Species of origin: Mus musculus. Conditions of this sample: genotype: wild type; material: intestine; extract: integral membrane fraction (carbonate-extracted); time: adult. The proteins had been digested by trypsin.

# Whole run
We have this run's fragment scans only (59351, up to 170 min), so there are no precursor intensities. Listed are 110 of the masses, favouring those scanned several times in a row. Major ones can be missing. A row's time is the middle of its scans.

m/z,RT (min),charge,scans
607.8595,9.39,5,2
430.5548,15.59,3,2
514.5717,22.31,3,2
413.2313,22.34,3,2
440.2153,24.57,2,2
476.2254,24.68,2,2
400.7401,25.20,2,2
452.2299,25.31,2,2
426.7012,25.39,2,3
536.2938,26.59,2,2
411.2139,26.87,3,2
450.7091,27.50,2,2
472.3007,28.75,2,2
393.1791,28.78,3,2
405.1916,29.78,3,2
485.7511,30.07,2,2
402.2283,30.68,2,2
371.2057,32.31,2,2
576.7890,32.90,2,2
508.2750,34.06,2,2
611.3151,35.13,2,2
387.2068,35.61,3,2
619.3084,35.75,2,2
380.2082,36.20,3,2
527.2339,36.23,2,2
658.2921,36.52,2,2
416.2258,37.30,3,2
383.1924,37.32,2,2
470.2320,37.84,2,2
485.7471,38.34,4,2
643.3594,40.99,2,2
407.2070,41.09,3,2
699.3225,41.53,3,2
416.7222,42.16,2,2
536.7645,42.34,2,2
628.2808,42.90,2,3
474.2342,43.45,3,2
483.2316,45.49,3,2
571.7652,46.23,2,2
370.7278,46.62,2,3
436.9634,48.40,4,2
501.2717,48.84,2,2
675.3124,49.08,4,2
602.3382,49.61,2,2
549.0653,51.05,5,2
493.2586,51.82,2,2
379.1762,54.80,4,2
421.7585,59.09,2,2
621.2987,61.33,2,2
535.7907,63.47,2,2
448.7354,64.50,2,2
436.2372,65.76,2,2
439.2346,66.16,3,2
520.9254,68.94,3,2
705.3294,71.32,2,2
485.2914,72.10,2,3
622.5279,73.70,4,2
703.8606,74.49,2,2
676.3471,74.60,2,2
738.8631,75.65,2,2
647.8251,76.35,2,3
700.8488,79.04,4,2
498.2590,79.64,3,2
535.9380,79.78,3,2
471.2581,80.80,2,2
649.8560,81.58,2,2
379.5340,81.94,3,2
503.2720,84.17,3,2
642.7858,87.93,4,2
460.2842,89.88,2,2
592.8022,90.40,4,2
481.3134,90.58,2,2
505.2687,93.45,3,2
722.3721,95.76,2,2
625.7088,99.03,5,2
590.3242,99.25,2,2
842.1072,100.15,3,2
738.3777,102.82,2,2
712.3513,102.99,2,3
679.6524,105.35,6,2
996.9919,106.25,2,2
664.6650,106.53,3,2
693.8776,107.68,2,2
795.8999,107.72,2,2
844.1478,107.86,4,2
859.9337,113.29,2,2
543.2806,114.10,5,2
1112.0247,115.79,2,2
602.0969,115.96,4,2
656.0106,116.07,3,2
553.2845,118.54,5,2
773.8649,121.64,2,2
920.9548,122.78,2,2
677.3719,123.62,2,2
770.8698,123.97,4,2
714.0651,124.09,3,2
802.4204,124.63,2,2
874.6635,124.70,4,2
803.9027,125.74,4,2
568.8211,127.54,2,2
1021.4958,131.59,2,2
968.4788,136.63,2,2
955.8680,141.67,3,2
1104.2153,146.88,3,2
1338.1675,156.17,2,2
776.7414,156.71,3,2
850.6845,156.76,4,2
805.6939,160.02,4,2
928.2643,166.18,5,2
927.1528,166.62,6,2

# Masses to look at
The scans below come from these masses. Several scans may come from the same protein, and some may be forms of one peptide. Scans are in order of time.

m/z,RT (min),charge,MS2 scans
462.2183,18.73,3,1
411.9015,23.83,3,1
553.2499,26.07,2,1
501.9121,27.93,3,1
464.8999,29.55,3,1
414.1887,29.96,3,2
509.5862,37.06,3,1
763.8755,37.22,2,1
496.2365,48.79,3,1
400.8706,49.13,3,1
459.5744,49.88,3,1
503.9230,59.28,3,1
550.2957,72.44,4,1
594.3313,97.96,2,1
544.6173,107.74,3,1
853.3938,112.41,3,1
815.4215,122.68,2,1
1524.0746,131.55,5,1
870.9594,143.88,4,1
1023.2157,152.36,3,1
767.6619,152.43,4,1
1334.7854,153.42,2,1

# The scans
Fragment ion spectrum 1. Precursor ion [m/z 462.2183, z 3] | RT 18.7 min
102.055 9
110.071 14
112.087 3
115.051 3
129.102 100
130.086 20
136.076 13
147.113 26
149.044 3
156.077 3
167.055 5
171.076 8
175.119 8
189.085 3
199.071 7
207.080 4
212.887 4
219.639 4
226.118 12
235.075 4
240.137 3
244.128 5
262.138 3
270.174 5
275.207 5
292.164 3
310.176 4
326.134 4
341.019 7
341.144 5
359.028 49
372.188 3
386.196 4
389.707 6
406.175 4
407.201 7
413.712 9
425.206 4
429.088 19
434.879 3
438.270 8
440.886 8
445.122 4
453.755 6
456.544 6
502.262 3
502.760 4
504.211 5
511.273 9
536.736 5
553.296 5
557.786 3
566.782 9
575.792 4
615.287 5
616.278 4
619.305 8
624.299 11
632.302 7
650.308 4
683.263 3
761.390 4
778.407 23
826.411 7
Putative peptide: M[+15.9949]SEDKPQDYKK
How sure: secure, 99%
From: Catenin beta-1 (Ctnnb1, Q02248)
Peak annotations:
129.10,y1-H2O
147.11,y1
778.41,y6
130.09,y1-NH3
136.08,Imm-Y
511.27,y8²⁺
102.06,Imm-E
566.78,y9-H2O²⁺
171.08,b2-CH4SO
619.31,y10²⁺
438.27,y3
440.89,precursor-CH4SO³⁺
632.30,int(PQDYK)
456.54,precursor-NH3³⁺
389.71,y6²⁺
453.76,y7²⁺
275.21,y2
504.21,int(PQDY)
553.30,y4
341.14,int(PQD)
207.08,a2
235.08,b2
575.79,y9²⁺
761.39,y6-NH3
502.76,y8-NH3²⁺
219.64,y3²⁺
502.26,y8-H2O²⁺

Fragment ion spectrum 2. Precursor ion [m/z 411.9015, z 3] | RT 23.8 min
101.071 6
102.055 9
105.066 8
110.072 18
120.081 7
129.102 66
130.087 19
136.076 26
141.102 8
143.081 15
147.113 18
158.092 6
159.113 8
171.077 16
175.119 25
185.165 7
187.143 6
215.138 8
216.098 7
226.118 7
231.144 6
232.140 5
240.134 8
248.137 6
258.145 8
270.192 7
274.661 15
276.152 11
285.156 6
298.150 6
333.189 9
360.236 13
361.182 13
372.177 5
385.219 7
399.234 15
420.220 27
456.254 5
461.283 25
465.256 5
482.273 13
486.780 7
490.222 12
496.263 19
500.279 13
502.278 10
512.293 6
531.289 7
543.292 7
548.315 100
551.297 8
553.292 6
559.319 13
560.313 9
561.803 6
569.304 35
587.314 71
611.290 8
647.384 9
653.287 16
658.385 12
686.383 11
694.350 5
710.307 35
Putative peptide: RLETSVSTGRK
How sure: secure, 99%
From: Peroxisomal membrane protein 11A (Pex11a, Q9Z211)
Peak annotations:
548.32,y5
587.31,b5
129.10,y1-H2O
569.30,b5-H2O
461.28,y4
130.09,y1-NH3
147.11,y1
274.66,y5²⁺
399.23,b3
360.24,y3
500.28,b4
559.32,a5
482.27,b4-H2O
658.39,a6
686.38,b6
102.06,Imm-E
647.38,y6
531.29,y5-NH3
270.19,b2
231.14,y4²⁺
285.16,b5-H2O²⁺

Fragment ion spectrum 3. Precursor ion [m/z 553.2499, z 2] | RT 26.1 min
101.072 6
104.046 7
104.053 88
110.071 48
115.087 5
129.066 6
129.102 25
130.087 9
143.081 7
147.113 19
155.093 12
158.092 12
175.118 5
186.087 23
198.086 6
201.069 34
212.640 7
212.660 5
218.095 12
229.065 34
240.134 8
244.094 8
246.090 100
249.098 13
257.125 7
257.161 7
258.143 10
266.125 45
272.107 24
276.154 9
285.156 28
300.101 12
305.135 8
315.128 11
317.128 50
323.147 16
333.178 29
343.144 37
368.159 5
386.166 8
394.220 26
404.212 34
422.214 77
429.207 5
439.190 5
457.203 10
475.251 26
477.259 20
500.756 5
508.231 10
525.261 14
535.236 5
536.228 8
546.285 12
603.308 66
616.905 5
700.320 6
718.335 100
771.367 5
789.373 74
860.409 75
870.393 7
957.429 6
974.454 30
Putative peptide: no peptide assigned

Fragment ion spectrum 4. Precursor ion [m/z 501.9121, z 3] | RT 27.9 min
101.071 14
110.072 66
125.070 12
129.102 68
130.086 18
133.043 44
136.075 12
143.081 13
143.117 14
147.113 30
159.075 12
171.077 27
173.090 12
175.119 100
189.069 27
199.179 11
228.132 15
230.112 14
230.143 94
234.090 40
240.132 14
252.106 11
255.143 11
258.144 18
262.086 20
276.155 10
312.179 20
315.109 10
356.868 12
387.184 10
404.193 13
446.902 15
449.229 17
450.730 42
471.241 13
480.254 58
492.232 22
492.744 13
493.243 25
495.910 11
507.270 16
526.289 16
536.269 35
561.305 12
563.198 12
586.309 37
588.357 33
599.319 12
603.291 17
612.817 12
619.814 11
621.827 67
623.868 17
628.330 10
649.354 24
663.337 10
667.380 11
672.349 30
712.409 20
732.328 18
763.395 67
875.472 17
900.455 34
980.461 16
Putative peptide: C[+57.0215]TAGTLHNLSHHR
How sure: secure, 99%
From: Catenin beta-1 (Ctnnb1, Q02248)
Peak annotations:
175.12,y1
763.40,y6
621.83,y11²⁺
110.07,Imm-H
133.04,a1
450.73,y7²⁺
234.09,a2
586.31,y10²⁺
536.27,y4
900.46,y7
672.35,y12²⁺
649.35,y5
262.09,b2
312.18,y2
507.27,y8²⁺
228.13,int(NL)
230.11,int(TAG)
173.09,int(TA)
159.08,int(GT)
612.82,y11-H2O²⁺
495.91,precursor-H2O³⁺
315.11,b3-H2O

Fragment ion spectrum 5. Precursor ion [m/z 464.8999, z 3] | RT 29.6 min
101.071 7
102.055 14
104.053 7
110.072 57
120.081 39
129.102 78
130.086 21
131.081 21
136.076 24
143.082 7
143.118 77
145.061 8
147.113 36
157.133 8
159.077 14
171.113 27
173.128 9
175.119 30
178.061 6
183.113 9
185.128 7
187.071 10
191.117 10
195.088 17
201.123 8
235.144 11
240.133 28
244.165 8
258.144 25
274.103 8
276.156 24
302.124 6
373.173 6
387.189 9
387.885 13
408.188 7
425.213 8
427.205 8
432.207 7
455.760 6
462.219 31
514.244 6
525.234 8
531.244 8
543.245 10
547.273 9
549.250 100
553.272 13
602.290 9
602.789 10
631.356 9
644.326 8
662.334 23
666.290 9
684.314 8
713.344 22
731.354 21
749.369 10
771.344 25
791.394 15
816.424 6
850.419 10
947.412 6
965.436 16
Putative peptide: AVEKDTSLSGEEK
How sure: secure, 99%
From: Transmembrane and coiled-coil domain-containing protein 3 (Tmco3, Q8BH01)
Peak annotations:
549.25,y5
129.10,y1-H2O
143.12,a2
147.11,y1
462.22,y4
171.11,b2
258.14,y2-H2O
276.16,y2
662.33,y6
713.34,b7-H2O
731.35,b7
130.09,y1-NH3
965.44,y9
102.06,Imm-E
749.37,y7
187.07,int(GE)
602.79,y11-H2O²⁺
850.42,y8
547.27,y10²⁺
183.11,int(SL-H2O)
387.19,y3-H2O
173.13,int(SL-CO)
201.12,int(SL)
531.24,y5-H2O
274.10,int(SGE)
145.06,int(SG)
644.33,b6
432.21,int(KDTS)
373.17,int(EKD)
Further peaks fit a co-eluting peptide: SASMQYSR (2+, m/z 465.21): b2 159.08, y1 175.12, y3 425.21, y4 553.27, y5 684.31, y6 771.34

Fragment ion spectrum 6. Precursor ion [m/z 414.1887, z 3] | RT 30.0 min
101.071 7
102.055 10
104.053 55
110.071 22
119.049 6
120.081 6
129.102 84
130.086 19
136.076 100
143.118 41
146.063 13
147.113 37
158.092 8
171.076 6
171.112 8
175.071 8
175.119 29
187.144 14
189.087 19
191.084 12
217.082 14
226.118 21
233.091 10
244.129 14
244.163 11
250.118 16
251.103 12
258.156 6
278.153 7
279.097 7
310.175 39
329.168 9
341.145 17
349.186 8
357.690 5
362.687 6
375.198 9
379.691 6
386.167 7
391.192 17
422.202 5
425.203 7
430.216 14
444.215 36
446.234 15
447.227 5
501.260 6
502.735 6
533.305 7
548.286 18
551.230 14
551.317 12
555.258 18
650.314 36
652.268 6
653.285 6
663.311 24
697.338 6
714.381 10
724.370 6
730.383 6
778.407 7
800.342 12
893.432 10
Putative peptide: MSEDKPQDYK
How sure: secure, 99%
From: Catenin beta-1 (Ctnnb1, Q02248)
Peak annotations:
136.08,Imm-Y
129.10,y1-H2O
104.05,Imm-M
310.18,y2
147.11,y1
650.31,y5
130.09,y1-NH3
555.26,y9²⁺
341.15,int(PQD)
191.08,a2
102.06,Imm-E
893.43,y7
425.20,y3
101.07,Imm-Q
778.41,y6
502.74,y8-H2O²⁺

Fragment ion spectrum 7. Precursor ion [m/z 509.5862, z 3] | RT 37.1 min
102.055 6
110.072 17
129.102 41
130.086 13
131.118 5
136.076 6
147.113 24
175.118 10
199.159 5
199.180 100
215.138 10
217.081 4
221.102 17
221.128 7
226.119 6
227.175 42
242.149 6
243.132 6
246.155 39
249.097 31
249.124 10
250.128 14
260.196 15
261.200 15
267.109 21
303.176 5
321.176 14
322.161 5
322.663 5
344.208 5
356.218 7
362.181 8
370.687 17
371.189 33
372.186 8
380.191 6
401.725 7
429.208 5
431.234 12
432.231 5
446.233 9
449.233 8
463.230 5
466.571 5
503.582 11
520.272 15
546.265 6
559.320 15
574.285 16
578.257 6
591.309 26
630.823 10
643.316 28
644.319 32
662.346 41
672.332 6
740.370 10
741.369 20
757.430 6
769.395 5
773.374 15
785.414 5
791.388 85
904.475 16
Putative peptide: EHLTDEDKLNNAK
How sure: secure, 99%
From: Plastin-1 (Pls1, Q3V0K9)
Peak annotations:
129.10,y1-H2O
249.10,b2-H2O
147.11,y1
267.11,b2
110.07,Imm-H
574.29,y10²⁺
559.32,y5
130.09,y1-NH3
503.58,precursor-H2O³⁺
630.82,y11²⁺
446.23,y4
362.18,b3-H2O
401.73,y7²⁺
578.26,b5-H2O
380.19,b3
102.06,a1
466.57,y12³⁺
344.21,y6²⁺
785.41,y7-NH3
463.23,b4-H2O
429.21,y4-NH3

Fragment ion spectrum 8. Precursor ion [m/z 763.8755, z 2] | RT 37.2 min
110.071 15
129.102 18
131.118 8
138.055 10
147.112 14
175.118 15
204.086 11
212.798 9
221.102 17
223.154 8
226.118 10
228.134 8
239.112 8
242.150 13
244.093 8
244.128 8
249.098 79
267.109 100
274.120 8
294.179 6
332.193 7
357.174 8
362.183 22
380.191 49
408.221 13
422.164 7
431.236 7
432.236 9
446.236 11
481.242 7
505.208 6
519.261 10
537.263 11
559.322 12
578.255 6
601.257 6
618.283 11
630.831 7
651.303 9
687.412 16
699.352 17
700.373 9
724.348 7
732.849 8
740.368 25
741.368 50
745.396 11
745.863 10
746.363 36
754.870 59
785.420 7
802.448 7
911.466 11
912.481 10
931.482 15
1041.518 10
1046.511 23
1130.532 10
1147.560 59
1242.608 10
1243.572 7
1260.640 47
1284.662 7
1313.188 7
The same neutral mass as scan 7, in a different charge state and at about the same time. Shared peaks include that scan's b2, b3, y1, y4, y5 and y11²⁺.
Putative peptide: EHLTDEDKLNNAK
How sure: secure, 99%
From: Plastin-1 (Pls1, Q3V0K9)
Peak annotations:
267.11,b2
249.10,b2-H2O
1147.56,y10
754.87,precursor-H2O²⁺
380.19,b3
1260.64,y11
1046.51,y9
362.18,b3-H2O
129.10,y1-H2O
699.35,y12²⁺
687.41,y6
110.07,Imm-H
931.48,y8
147.11,y1
559.32,y5
446.24,y4
1130.53,y10-NH3
228.13,int(LN)
244.13,int(DK)
239.11,a2
785.42,y7-NH3
481.24,b4
332.19,y3
802.45,y7
630.83,y11²⁺
578.26,b5-H2O

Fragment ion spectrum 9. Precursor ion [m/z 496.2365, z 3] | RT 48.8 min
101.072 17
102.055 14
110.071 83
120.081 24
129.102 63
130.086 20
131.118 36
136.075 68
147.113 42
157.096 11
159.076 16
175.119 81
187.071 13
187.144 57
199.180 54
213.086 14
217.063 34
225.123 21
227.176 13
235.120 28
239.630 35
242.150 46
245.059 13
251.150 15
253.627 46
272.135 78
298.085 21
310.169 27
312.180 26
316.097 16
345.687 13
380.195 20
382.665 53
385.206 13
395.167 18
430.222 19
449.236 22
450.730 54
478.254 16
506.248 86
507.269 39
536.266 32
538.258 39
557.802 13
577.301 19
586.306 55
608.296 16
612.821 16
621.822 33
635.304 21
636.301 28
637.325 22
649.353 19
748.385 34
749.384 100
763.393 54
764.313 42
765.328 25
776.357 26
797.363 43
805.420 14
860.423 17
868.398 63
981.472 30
Compared with scan 4, the neutral mass is about 17.03 Da lighter. The peaks in common include scan 4's y2, y4, y5, y6, y7²⁺, y8²⁺, y10²⁺ and y11²⁺. Moved by the same mass: that scan's b2 to 245.06.
Putative peptide: C[+39.9949]TAGTLHNLSHHR
How sure: favoured, 75%
Other contenders: another sequence or form, outside chance, 25%
From: Catenin beta-1 (Ctnnb1, Q02248), if the peptide is right
Peak annotations:
110.07,Imm-H
175.12,y1
586.31,y10²⁺
763.39,y6
450.73,y7²⁺
507.27,y8²⁺
217.06,a2
621.82,y11²⁺
536.27,y4
312.18,y2
449.24,y3
298.09,b3-H2O
225.12,y3²⁺
577.30,y10-H2O²⁺
649.35,y5
316.10,b3
612.82,y11-H2O²⁺
557.80,y9²⁺
245.06,b2

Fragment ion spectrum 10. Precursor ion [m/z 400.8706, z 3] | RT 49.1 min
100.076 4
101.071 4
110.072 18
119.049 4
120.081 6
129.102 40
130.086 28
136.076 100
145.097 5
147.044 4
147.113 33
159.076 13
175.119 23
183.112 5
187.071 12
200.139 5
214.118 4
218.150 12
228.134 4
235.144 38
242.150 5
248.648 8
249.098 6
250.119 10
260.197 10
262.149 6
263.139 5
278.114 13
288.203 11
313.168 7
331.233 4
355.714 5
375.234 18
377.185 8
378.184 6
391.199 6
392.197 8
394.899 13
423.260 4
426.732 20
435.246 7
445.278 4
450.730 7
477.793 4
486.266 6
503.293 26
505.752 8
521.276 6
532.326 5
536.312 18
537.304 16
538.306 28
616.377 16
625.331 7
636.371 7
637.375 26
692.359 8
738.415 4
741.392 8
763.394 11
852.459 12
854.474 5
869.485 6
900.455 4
Putative peptide: ATQHAC[+57.0215]MLLR
How sure: probable, 90%
From: Peroxisomal membrane protein 11A (Pex11a, Q9Z211)
Peak annotations:
175.12,y1
110.07,Imm-H
763.39,y6
288.20,y2
692.36,y5
450.73,y7²⁺
532.33,y4
145.10,a2
900.46,y7
101.07,Imm-Q

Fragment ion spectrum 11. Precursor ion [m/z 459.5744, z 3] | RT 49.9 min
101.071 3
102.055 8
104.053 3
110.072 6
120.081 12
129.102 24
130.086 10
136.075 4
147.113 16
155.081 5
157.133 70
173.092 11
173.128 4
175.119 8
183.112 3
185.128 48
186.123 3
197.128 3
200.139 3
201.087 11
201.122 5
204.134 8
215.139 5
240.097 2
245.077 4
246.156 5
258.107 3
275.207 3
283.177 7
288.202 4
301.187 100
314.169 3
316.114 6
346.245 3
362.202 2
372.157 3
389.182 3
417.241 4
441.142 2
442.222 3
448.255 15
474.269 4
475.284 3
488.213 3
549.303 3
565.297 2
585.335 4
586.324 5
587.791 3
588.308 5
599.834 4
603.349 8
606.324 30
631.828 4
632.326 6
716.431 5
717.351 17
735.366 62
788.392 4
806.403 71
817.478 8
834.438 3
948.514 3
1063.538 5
Putative peptide: IAEDMTIQEAKK
How sure: secure, 99%
From: Tumor necrosis factor receptor superfamily member 6 (Fas, P25446)
Peak annotations:
157.13,a2
185.13,b2
129.10,y1-H2O
147.11,y1
130.09,y1-NH3
817.48,y7
102.06,Imm-E
603.35,y5
316.11,int(AED)
632.33,y11²⁺
716.43,y6
1063.54,y9
586.32,y5-NH3
585.34,y5-H2O
104.05,Imm-M
475.28,y4
587.79,y10-H2O²⁺
314.17,b3
948.51,y8
346.25,y3
101.07,Imm-Q
275.21,y2

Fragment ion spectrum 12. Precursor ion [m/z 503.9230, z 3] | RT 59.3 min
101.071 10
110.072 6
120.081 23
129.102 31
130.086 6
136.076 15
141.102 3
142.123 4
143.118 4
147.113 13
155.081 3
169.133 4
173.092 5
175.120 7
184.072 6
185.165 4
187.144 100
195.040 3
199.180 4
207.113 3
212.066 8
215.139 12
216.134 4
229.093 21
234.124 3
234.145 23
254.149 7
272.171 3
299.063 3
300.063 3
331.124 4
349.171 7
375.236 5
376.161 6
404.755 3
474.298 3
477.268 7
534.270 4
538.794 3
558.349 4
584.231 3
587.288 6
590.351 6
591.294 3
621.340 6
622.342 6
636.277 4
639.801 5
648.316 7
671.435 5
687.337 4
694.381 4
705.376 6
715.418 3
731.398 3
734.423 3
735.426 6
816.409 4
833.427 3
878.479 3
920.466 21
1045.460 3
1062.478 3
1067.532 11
Putative peptide: TINNFSQDIKDSK
How sure: secure, 99%
From: Plastin-1 (Pls1, Q3V0K9)
Peak annotations:
187.14,a2
129.10,y1-H2O
234.15,y2
120.08,Imm-F
920.47,y8
229.09,int(NN)
147.11,y1
215.14,b2
1067.53,y9
101.07,Imm-Q
648.32,y11²⁺
477.27,y4
349.17,y3
705.38,y6
376.16,int(NNF)
590.35,y5
130.09,y1-NH3
639.80,y11-NH3²⁺
534.27,y9²⁺
216.13,y2-H2O
816.41,y7-NH3
331.12,int(SQD)
833.43,y7
591.29,y10²⁺

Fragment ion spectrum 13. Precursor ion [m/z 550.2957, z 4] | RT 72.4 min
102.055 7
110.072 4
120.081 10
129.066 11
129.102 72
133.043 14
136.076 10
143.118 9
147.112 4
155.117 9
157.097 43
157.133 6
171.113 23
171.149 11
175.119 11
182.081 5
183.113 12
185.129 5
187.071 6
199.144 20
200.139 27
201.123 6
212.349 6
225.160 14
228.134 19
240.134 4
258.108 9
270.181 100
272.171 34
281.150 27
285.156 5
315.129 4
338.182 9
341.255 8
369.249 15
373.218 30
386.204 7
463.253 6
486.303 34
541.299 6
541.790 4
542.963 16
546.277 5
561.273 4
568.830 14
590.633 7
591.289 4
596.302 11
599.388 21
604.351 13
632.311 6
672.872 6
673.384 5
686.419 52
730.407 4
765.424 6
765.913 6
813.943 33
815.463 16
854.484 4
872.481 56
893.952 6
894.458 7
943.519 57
Putative peptide: NLALC[+57.0215]PANHAPLREQGAIPR
How sure: probable, 90%
From: Catenin beta-1 (Ctnnb1, Q02248)
Peak annotations:
272.17,y2
813.94,y15²⁺
200.14,a2
228.13,b2
542.96,y15³⁺
133.04,Imm-C(cam)
568.83,y10²⁺
604.35,y11²⁺
596.30,y16³⁺
175.12,y1
102.06,Imm-E
894.46,y16²⁺+i
765.42,y14²⁺
893.95,y16²⁺
672.87,y12²⁺
110.07,Imm-H
Further peaks fit a co-eluting peptide: GVAGESLLTPR (2+, m/z 550.31): b2 157.10, b4 285.16, y3 373.22, y4 486.30, y5 599.39, y6 686.42, y7 815.46, y8 872.48, y9 943.52

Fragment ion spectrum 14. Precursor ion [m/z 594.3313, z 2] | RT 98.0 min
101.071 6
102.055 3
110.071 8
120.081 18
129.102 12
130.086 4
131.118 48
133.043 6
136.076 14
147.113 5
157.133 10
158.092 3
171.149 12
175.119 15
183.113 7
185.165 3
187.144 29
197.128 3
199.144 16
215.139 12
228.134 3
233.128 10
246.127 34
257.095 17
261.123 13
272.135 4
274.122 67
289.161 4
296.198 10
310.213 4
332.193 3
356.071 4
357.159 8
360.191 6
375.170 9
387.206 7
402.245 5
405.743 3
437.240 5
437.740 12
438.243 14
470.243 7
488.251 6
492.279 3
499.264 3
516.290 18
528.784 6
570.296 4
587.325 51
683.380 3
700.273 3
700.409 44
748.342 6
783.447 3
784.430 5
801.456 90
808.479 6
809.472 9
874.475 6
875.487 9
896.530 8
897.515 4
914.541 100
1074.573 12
Putative peptide: LC[+57.0215]LTLANLNR
How sure: secure, 99%
From: Peroxisomal membrane protein 11A (Pex11a, Q9Z211)
Peak annotations:
914.54,y8
801.46,y7
274.12,b2
587.33,y5
700.41,y6
246.13,a2
187.14,int(LT-CO)
516.29,y4
175.12,y1
1074.57,y9
215.14,int(LT)
375.17,int(C[+57.0215]LT)
357.16,int(C[+57.0215]LT-H2O)
896.53,y8-H2O
470.24,b4-H2O
387.21,b3
488.25,b4
133.04,Imm-C(cam)
528.78,y9-H2O²⁺
402.25,y3
784.43,y7-NH3
289.16,y2
897.52,y8-NH3
570.30,y5-NH3
272.14,y2-NH3
683.38,y6-NH3
158.09,y1-NH3
228.13,int(NL)
499.26,y4-NH3
197.13,int(LT-H2O)
783.45,y7-H2O

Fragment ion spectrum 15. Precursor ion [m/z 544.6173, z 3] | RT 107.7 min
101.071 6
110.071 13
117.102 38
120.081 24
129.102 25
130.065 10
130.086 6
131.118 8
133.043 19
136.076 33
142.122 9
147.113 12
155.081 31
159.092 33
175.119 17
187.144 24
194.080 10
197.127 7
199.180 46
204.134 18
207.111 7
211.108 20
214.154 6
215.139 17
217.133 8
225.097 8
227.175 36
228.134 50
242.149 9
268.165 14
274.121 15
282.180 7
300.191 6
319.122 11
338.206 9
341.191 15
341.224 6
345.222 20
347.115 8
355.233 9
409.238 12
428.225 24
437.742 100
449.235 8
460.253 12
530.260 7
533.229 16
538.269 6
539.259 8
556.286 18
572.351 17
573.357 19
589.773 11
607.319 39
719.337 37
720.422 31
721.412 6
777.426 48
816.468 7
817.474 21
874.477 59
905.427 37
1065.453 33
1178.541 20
Putative peptide: VQLLLC[+57.0215]WYQSHGK
How sure: secure, 99%
From: Tumor necrosis factor receptor superfamily member 6 (Fas, P25446)
Peak annotations:
228.13,b2
719.34,y6
905.43,y7
159.09,Imm-W
1065.45,y8
136.08,Imm-Y
129.10,y1-H2O
428.23,y4
211.11,b2-NH3
1178.54,y9
133.04,Imm-C(cam)
204.13,y2
556.29,y5
533.23,y8²⁺
341.19,y3
110.07,Imm-H
147.11,y1
589.77,y9²⁺
355.23,int(QLL)
539.26,y5-NH3
130.09,y1-NH3
101.07,Imm-Q
538.27,y5-H2O
Further peaks fit a co-eluting peptide: LTPGLFDLGR (2+, m/z 544.81): y1 175.12, b2 215.14, y3 345.22, y4 460.25, y5 607.32, y7 777.43, y8 874.48

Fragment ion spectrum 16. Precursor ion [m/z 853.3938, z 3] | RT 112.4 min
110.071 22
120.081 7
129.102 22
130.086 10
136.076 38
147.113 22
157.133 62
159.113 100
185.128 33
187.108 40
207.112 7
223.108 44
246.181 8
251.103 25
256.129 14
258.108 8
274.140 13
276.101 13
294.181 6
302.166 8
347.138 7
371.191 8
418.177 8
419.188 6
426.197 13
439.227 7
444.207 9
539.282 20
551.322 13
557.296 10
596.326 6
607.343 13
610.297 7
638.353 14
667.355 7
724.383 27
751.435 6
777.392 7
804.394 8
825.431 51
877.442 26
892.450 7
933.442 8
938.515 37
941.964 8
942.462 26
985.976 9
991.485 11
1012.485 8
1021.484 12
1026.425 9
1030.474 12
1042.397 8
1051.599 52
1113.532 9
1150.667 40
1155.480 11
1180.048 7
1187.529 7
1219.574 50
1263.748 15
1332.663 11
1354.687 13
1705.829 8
Putative peptide: ALENDADC[+57.0215]SHLLPMNPNDGSLFK
How sure: probable, 90%
From: Plastin-1 (Pls1, Q3V0K9)
Peak annotations:
157.13,a2
1219.57,y11
185.13,b2
877.44,y8
129.10,y1-H2O
147.11,y1
110.07,Imm-H
551.32,y5
991.49,y9
1332.66,y12
130.09,y1-NH3
610.30,y11²⁺
1187.53,y21²⁺
120.08,Imm-F
439.23,y8²⁺
294.18,y2

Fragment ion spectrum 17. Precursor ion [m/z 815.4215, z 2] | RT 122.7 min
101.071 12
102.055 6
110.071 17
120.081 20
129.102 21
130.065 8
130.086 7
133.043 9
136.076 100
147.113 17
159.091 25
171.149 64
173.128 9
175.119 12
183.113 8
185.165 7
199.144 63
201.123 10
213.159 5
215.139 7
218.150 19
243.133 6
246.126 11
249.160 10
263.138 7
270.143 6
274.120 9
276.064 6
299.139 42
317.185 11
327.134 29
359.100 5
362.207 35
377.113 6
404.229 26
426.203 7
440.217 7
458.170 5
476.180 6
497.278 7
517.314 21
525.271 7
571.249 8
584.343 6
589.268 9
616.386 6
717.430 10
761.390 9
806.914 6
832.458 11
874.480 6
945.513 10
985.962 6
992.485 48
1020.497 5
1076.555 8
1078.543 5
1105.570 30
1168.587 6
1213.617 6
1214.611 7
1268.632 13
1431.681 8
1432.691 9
Putative peptide: VVYYIC[+57.0215]DTVLWAK
How sure: secure, 99%
From: Peroxisomal membrane protein 11A (Pex11a, Q9Z211)
Peak annotations:
136.08,Imm-Y
171.15,a2
199.14,b2
992.49,y8
299.14,int(YY-CO)
362.21,b3
1105.57,y9
327.13,int(YY)
404.23,y3
159.09,Imm-W
129.10,y1-H2O
517.31,y4
218.15,y2
147.11,y1
1268.63,y10
246.13,int(IC[+57.0215]-CO)
832.46,y7
717.43,y6
201.12,y2-NH3
133.04,Imm-C(cam)
274.12,int(IC[+57.0215])
497.28,a4
185.17,int(VL-CO)
426.20,int(VYY)
263.14,int(VY)
525.27,b4
440.22,int(YYI)
130.09,y1-NH3
806.91,precursor-NH3²⁺
377.11,int(C[+57.0215]DT)
276.06,int(C[+57.0215]D)
616.39,y5
476.18,int(C[+57.0215]DTV)
359.10,int(C[+57.0215]DT-H2O)
213.16,int(VL)
Further peaks fit a co-eluting peptide: ISSWSSGNTYFHMALGSLGQGSR (3+, m/z 815.05): y1 175.12, y8 761.39, y10 945.51, y11 1076.56, y12 1213.62

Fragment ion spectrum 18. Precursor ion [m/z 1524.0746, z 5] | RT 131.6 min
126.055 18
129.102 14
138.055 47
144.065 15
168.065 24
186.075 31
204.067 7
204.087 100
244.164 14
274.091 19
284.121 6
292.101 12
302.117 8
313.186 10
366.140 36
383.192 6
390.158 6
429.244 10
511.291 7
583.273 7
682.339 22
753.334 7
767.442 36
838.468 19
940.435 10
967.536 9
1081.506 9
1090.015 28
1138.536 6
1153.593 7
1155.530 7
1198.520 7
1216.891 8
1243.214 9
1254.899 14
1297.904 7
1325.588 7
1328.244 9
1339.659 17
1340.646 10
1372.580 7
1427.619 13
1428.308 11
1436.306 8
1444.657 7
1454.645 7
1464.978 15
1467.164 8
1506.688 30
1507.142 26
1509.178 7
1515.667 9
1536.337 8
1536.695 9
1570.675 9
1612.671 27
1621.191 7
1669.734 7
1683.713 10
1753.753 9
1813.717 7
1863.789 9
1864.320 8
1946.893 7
Putative peptide: no confident match

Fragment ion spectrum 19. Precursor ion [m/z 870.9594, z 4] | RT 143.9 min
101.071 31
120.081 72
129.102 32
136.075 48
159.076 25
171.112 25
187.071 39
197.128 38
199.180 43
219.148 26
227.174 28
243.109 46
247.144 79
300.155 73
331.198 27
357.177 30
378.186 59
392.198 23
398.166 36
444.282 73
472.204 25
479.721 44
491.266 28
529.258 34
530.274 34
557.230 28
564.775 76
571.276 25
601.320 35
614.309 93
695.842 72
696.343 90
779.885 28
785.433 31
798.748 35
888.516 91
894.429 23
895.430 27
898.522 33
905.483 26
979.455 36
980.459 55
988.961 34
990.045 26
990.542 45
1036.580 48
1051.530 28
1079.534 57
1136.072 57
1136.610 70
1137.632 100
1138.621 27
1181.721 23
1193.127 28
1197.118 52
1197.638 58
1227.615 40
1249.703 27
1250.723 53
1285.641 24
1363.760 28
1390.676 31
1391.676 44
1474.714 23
Putative peptide: unknown

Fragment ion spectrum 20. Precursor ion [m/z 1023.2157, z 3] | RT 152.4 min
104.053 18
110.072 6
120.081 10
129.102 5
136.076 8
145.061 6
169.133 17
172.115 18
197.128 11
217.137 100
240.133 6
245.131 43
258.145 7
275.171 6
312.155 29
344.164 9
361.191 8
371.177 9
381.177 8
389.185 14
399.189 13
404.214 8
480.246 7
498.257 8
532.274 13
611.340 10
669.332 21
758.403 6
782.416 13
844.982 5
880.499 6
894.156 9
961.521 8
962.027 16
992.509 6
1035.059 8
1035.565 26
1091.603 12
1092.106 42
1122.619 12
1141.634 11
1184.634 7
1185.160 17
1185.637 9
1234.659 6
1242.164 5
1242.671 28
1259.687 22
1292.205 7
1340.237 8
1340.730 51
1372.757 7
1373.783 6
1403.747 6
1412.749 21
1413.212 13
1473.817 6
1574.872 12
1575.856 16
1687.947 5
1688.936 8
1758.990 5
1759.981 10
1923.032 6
Putative peptide: MLGSPVDSVLFYAITTLHNLLLHQEGAK
How sure: secure, 99%
From: Catenin beta-1 (Ctnnb1, Q02248)
Peak annotations:
217.14,a2
245.13,b2
312.16,int(PVD)
1242.67,y11-NH3
1259.69,y11
669.33,y6
104.05,Imm-M
169.13,int(PV-CO)
962.03,y17²⁺+i
389.19,b4
532.27,y5
399.19,int(SPVD)
782.42,y7
1091.60,y19²⁺
1122.62,y10
1574.87,y14
197.13,int(PV)
1759.98,y16+i
120.08,Imm-F
611.34,int(PVDSVL)
371.18,b4-H2O
1688.94,y15+i
1340.24,y24²⁺
136.08,Imm-Y
498.26,int(PVDSV)
961.52,y17²⁺
404.21,y4
361.19,a4
1035.06,y18²⁺
258.15,y3-NH3
1372.76,y12
1473.82,y13
110.07,Imm-H
275.17,y3
145.06,int(GS)
1403.75,y26-NH3²⁺
1242.16,y22²⁺
1758.99,y16
129.10,y1-H2O
1687.95,y15

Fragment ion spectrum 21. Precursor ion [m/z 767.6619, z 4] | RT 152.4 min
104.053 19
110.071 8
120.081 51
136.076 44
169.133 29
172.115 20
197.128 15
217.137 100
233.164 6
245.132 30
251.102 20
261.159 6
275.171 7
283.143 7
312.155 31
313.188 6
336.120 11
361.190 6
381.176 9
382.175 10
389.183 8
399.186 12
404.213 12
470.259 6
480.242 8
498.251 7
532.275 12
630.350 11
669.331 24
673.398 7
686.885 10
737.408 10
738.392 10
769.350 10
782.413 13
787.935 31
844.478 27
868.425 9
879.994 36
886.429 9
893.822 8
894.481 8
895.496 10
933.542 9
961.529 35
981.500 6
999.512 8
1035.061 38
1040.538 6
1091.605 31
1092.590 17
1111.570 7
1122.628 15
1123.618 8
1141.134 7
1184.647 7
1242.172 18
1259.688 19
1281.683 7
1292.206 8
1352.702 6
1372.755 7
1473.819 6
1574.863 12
The same neutral mass as scan 20, in a different charge state and at about the same time. Shared peaks include scan 20's y11, y12, y13, y14, y17²⁺, y18²⁺, y19²⁺ and y22²⁺.
Putative peptide: MLGSPVDSVLFYAITTLHNLLLHQEGAK
How sure: secure, 99%
From: Catenin beta-1 (Ctnnb1, Q02248)
Peak annotations:
217.14,a2
120.08,Imm-F
136.08,Imm-Y
1035.06,y18²⁺
879.99,y16²⁺
961.53,y17²⁺
1091.61,y19²⁺
787.94,y14²⁺
312.16,int(PVD)
245.13,b2
169.13,int(PV-CO)
844.48,y15²⁺
669.33,y6
1259.69,y11
104.05,Imm-M
1242.17,y22²⁺
197.13,int(PV)
1122.63,y10
782.41,y7
532.28,y5
399.19,int(SPVD)
404.21,y4
1574.86,y14
630.35,y11²⁺
769.35,b8-H2O
686.89,y12²⁺
895.50,y8
737.41,y13²⁺
382.18,int(FYA)
868.43,b9-H2O
886.43,b9
389.18,b4
110.07,Imm-H
999.51,b10
893.82,y24³⁺
1141.13,y20²⁺
1184.65,y21²⁺
275.17,y3
498.25,int(PVDSV)
1372.76,y12
981.50,b10-H2O
361.19,a4
261.16,int(LF)
1473.82,y13
233.16,int(LF-CO)

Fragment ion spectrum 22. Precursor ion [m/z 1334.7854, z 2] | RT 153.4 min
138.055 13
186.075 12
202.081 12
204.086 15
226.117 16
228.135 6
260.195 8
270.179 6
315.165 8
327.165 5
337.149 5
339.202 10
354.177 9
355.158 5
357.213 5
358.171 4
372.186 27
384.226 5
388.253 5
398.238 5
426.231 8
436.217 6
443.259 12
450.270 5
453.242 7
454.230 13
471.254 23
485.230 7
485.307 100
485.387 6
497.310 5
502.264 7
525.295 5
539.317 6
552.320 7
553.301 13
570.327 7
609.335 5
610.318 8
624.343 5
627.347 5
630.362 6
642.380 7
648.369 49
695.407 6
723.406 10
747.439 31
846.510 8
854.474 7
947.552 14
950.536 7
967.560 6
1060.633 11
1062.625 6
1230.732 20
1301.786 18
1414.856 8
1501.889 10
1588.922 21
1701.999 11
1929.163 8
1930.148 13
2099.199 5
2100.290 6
Putative peptide: SNLGVVGLGGLISSLAGLLTVVYPQLK
How sure: secure, 99%
From: Peroxisomal membrane protein 11A (Pex11a, Q9Z211)
Peak annotations:
485.31,y4
648.37,y5
747.44,y6
372.19,b4
471.25,b5
1588.92,y15
1230.73,y11
1301.79,y12
226.12,int(PQ)
947.55,y8
454.23,b5-NH3
553.30,b6-NH3
202.08,b2
443.26,a5
1702.00,y16
1060.63,y9
723.41,b8-NH3
1501.89,y14
339.20,int(PQL)
354.18,b4-H2O
315.17,b3
846.51,y7
260.20,y2
610.32,b7-NH3
1414.86,y13
1929.16,y19
552.32,b6-H2O
502.26,int(YPQL)
950.54,b11-NH3
453.24,b5-H2O
854.47,b10
570.33,b6
228.14,int(NL)
270.18,int(LGV)
967.56,b11
1062.63,b12-H2O
384.23,int(NLGV)
388.25,y3
627.35,b7
609.34,b7-H2O
355.16,b4-NH3

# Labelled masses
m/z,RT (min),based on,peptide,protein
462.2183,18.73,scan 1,M[+15.9949]SEDKPQDYKK,Ctnnb1
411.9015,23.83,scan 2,RLETSVSTGRK,Pex11a
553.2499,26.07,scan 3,unknown,-
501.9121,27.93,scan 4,C[+57.0215]TAGTLHNLSHHR,Ctnnb1
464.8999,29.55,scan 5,AVEKDTSLSGEEK,Tmco3
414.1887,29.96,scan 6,MSEDKPQDYK,Ctnnb1
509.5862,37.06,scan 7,EHLTDEDKLNNAK,Pls1
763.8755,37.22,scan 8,EHLTDEDKLNNAK,Pls1
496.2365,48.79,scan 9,C[+39.9949]TAGTLHNLSHHR (uncertain),"Ctnnb1, if the peptide is right"
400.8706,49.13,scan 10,ATQHAC[+57.0215]MLLR,Pex11a
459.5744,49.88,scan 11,IAEDMTIQEAKK,Fas
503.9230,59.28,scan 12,TINNFSQDIKDSK,Pls1
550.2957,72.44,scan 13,NLALC[+57.0215]PANHAPLREQGAIPR,Ctnnb1
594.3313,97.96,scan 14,LC[+57.0215]LTLANLNR,Pex11a
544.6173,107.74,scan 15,VQLLLC[+57.0215]WYQSHGK,Fas
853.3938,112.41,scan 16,ALENDADC[+57.0215]SHLLPMNPNDGSLFK,Pls1
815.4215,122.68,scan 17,VVYYIC[+57.0215]DTVLWAK,Pex11a
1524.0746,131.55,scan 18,unknown,-
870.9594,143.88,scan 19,unknown,-
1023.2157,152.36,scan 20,MLGSPVDSVLFYAITTLHNLLLHQEGAK,Ctnnb1
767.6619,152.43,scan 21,MLGSPVDSVLFYAITTLHNLLLHQEGAK,Ctnnb1
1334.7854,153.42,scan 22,SNLGVVGLGGLISSLAGLLTVVYPQLK,Pex11a

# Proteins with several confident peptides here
- Scans 1, 4, 6, 13, 20 and 21: 5 peptides of Catenin beta-1 (Ctnnb1, Q02248). These scans cover residues 213-225, 243-270, 516-535 and 662-672 of its 781 residues. Scan 9 may belong here too.
- Scans 2, 10, 14, 17 and 22: 5 peptides of Peroxisomal membrane protein 11A (Pex11a, Q9Z211). These scans cover residues 20-29, 47-57, 84-106 and 216-242 of its 246 residues.
- Scans 7, 8, 12 and 16: 3 peptides of Plastin-1 (Pls1, Q3V0K9). These scans cover residues 135-157, 287-299 and 574-586 of its 630 residues.
- Scans 11 and 15: 2 peptides of Tumor necrosis factor receptor superfamily member 6 (Fas, P25446). These scans cover residues 228-239 and 267-279 of its 327 residues.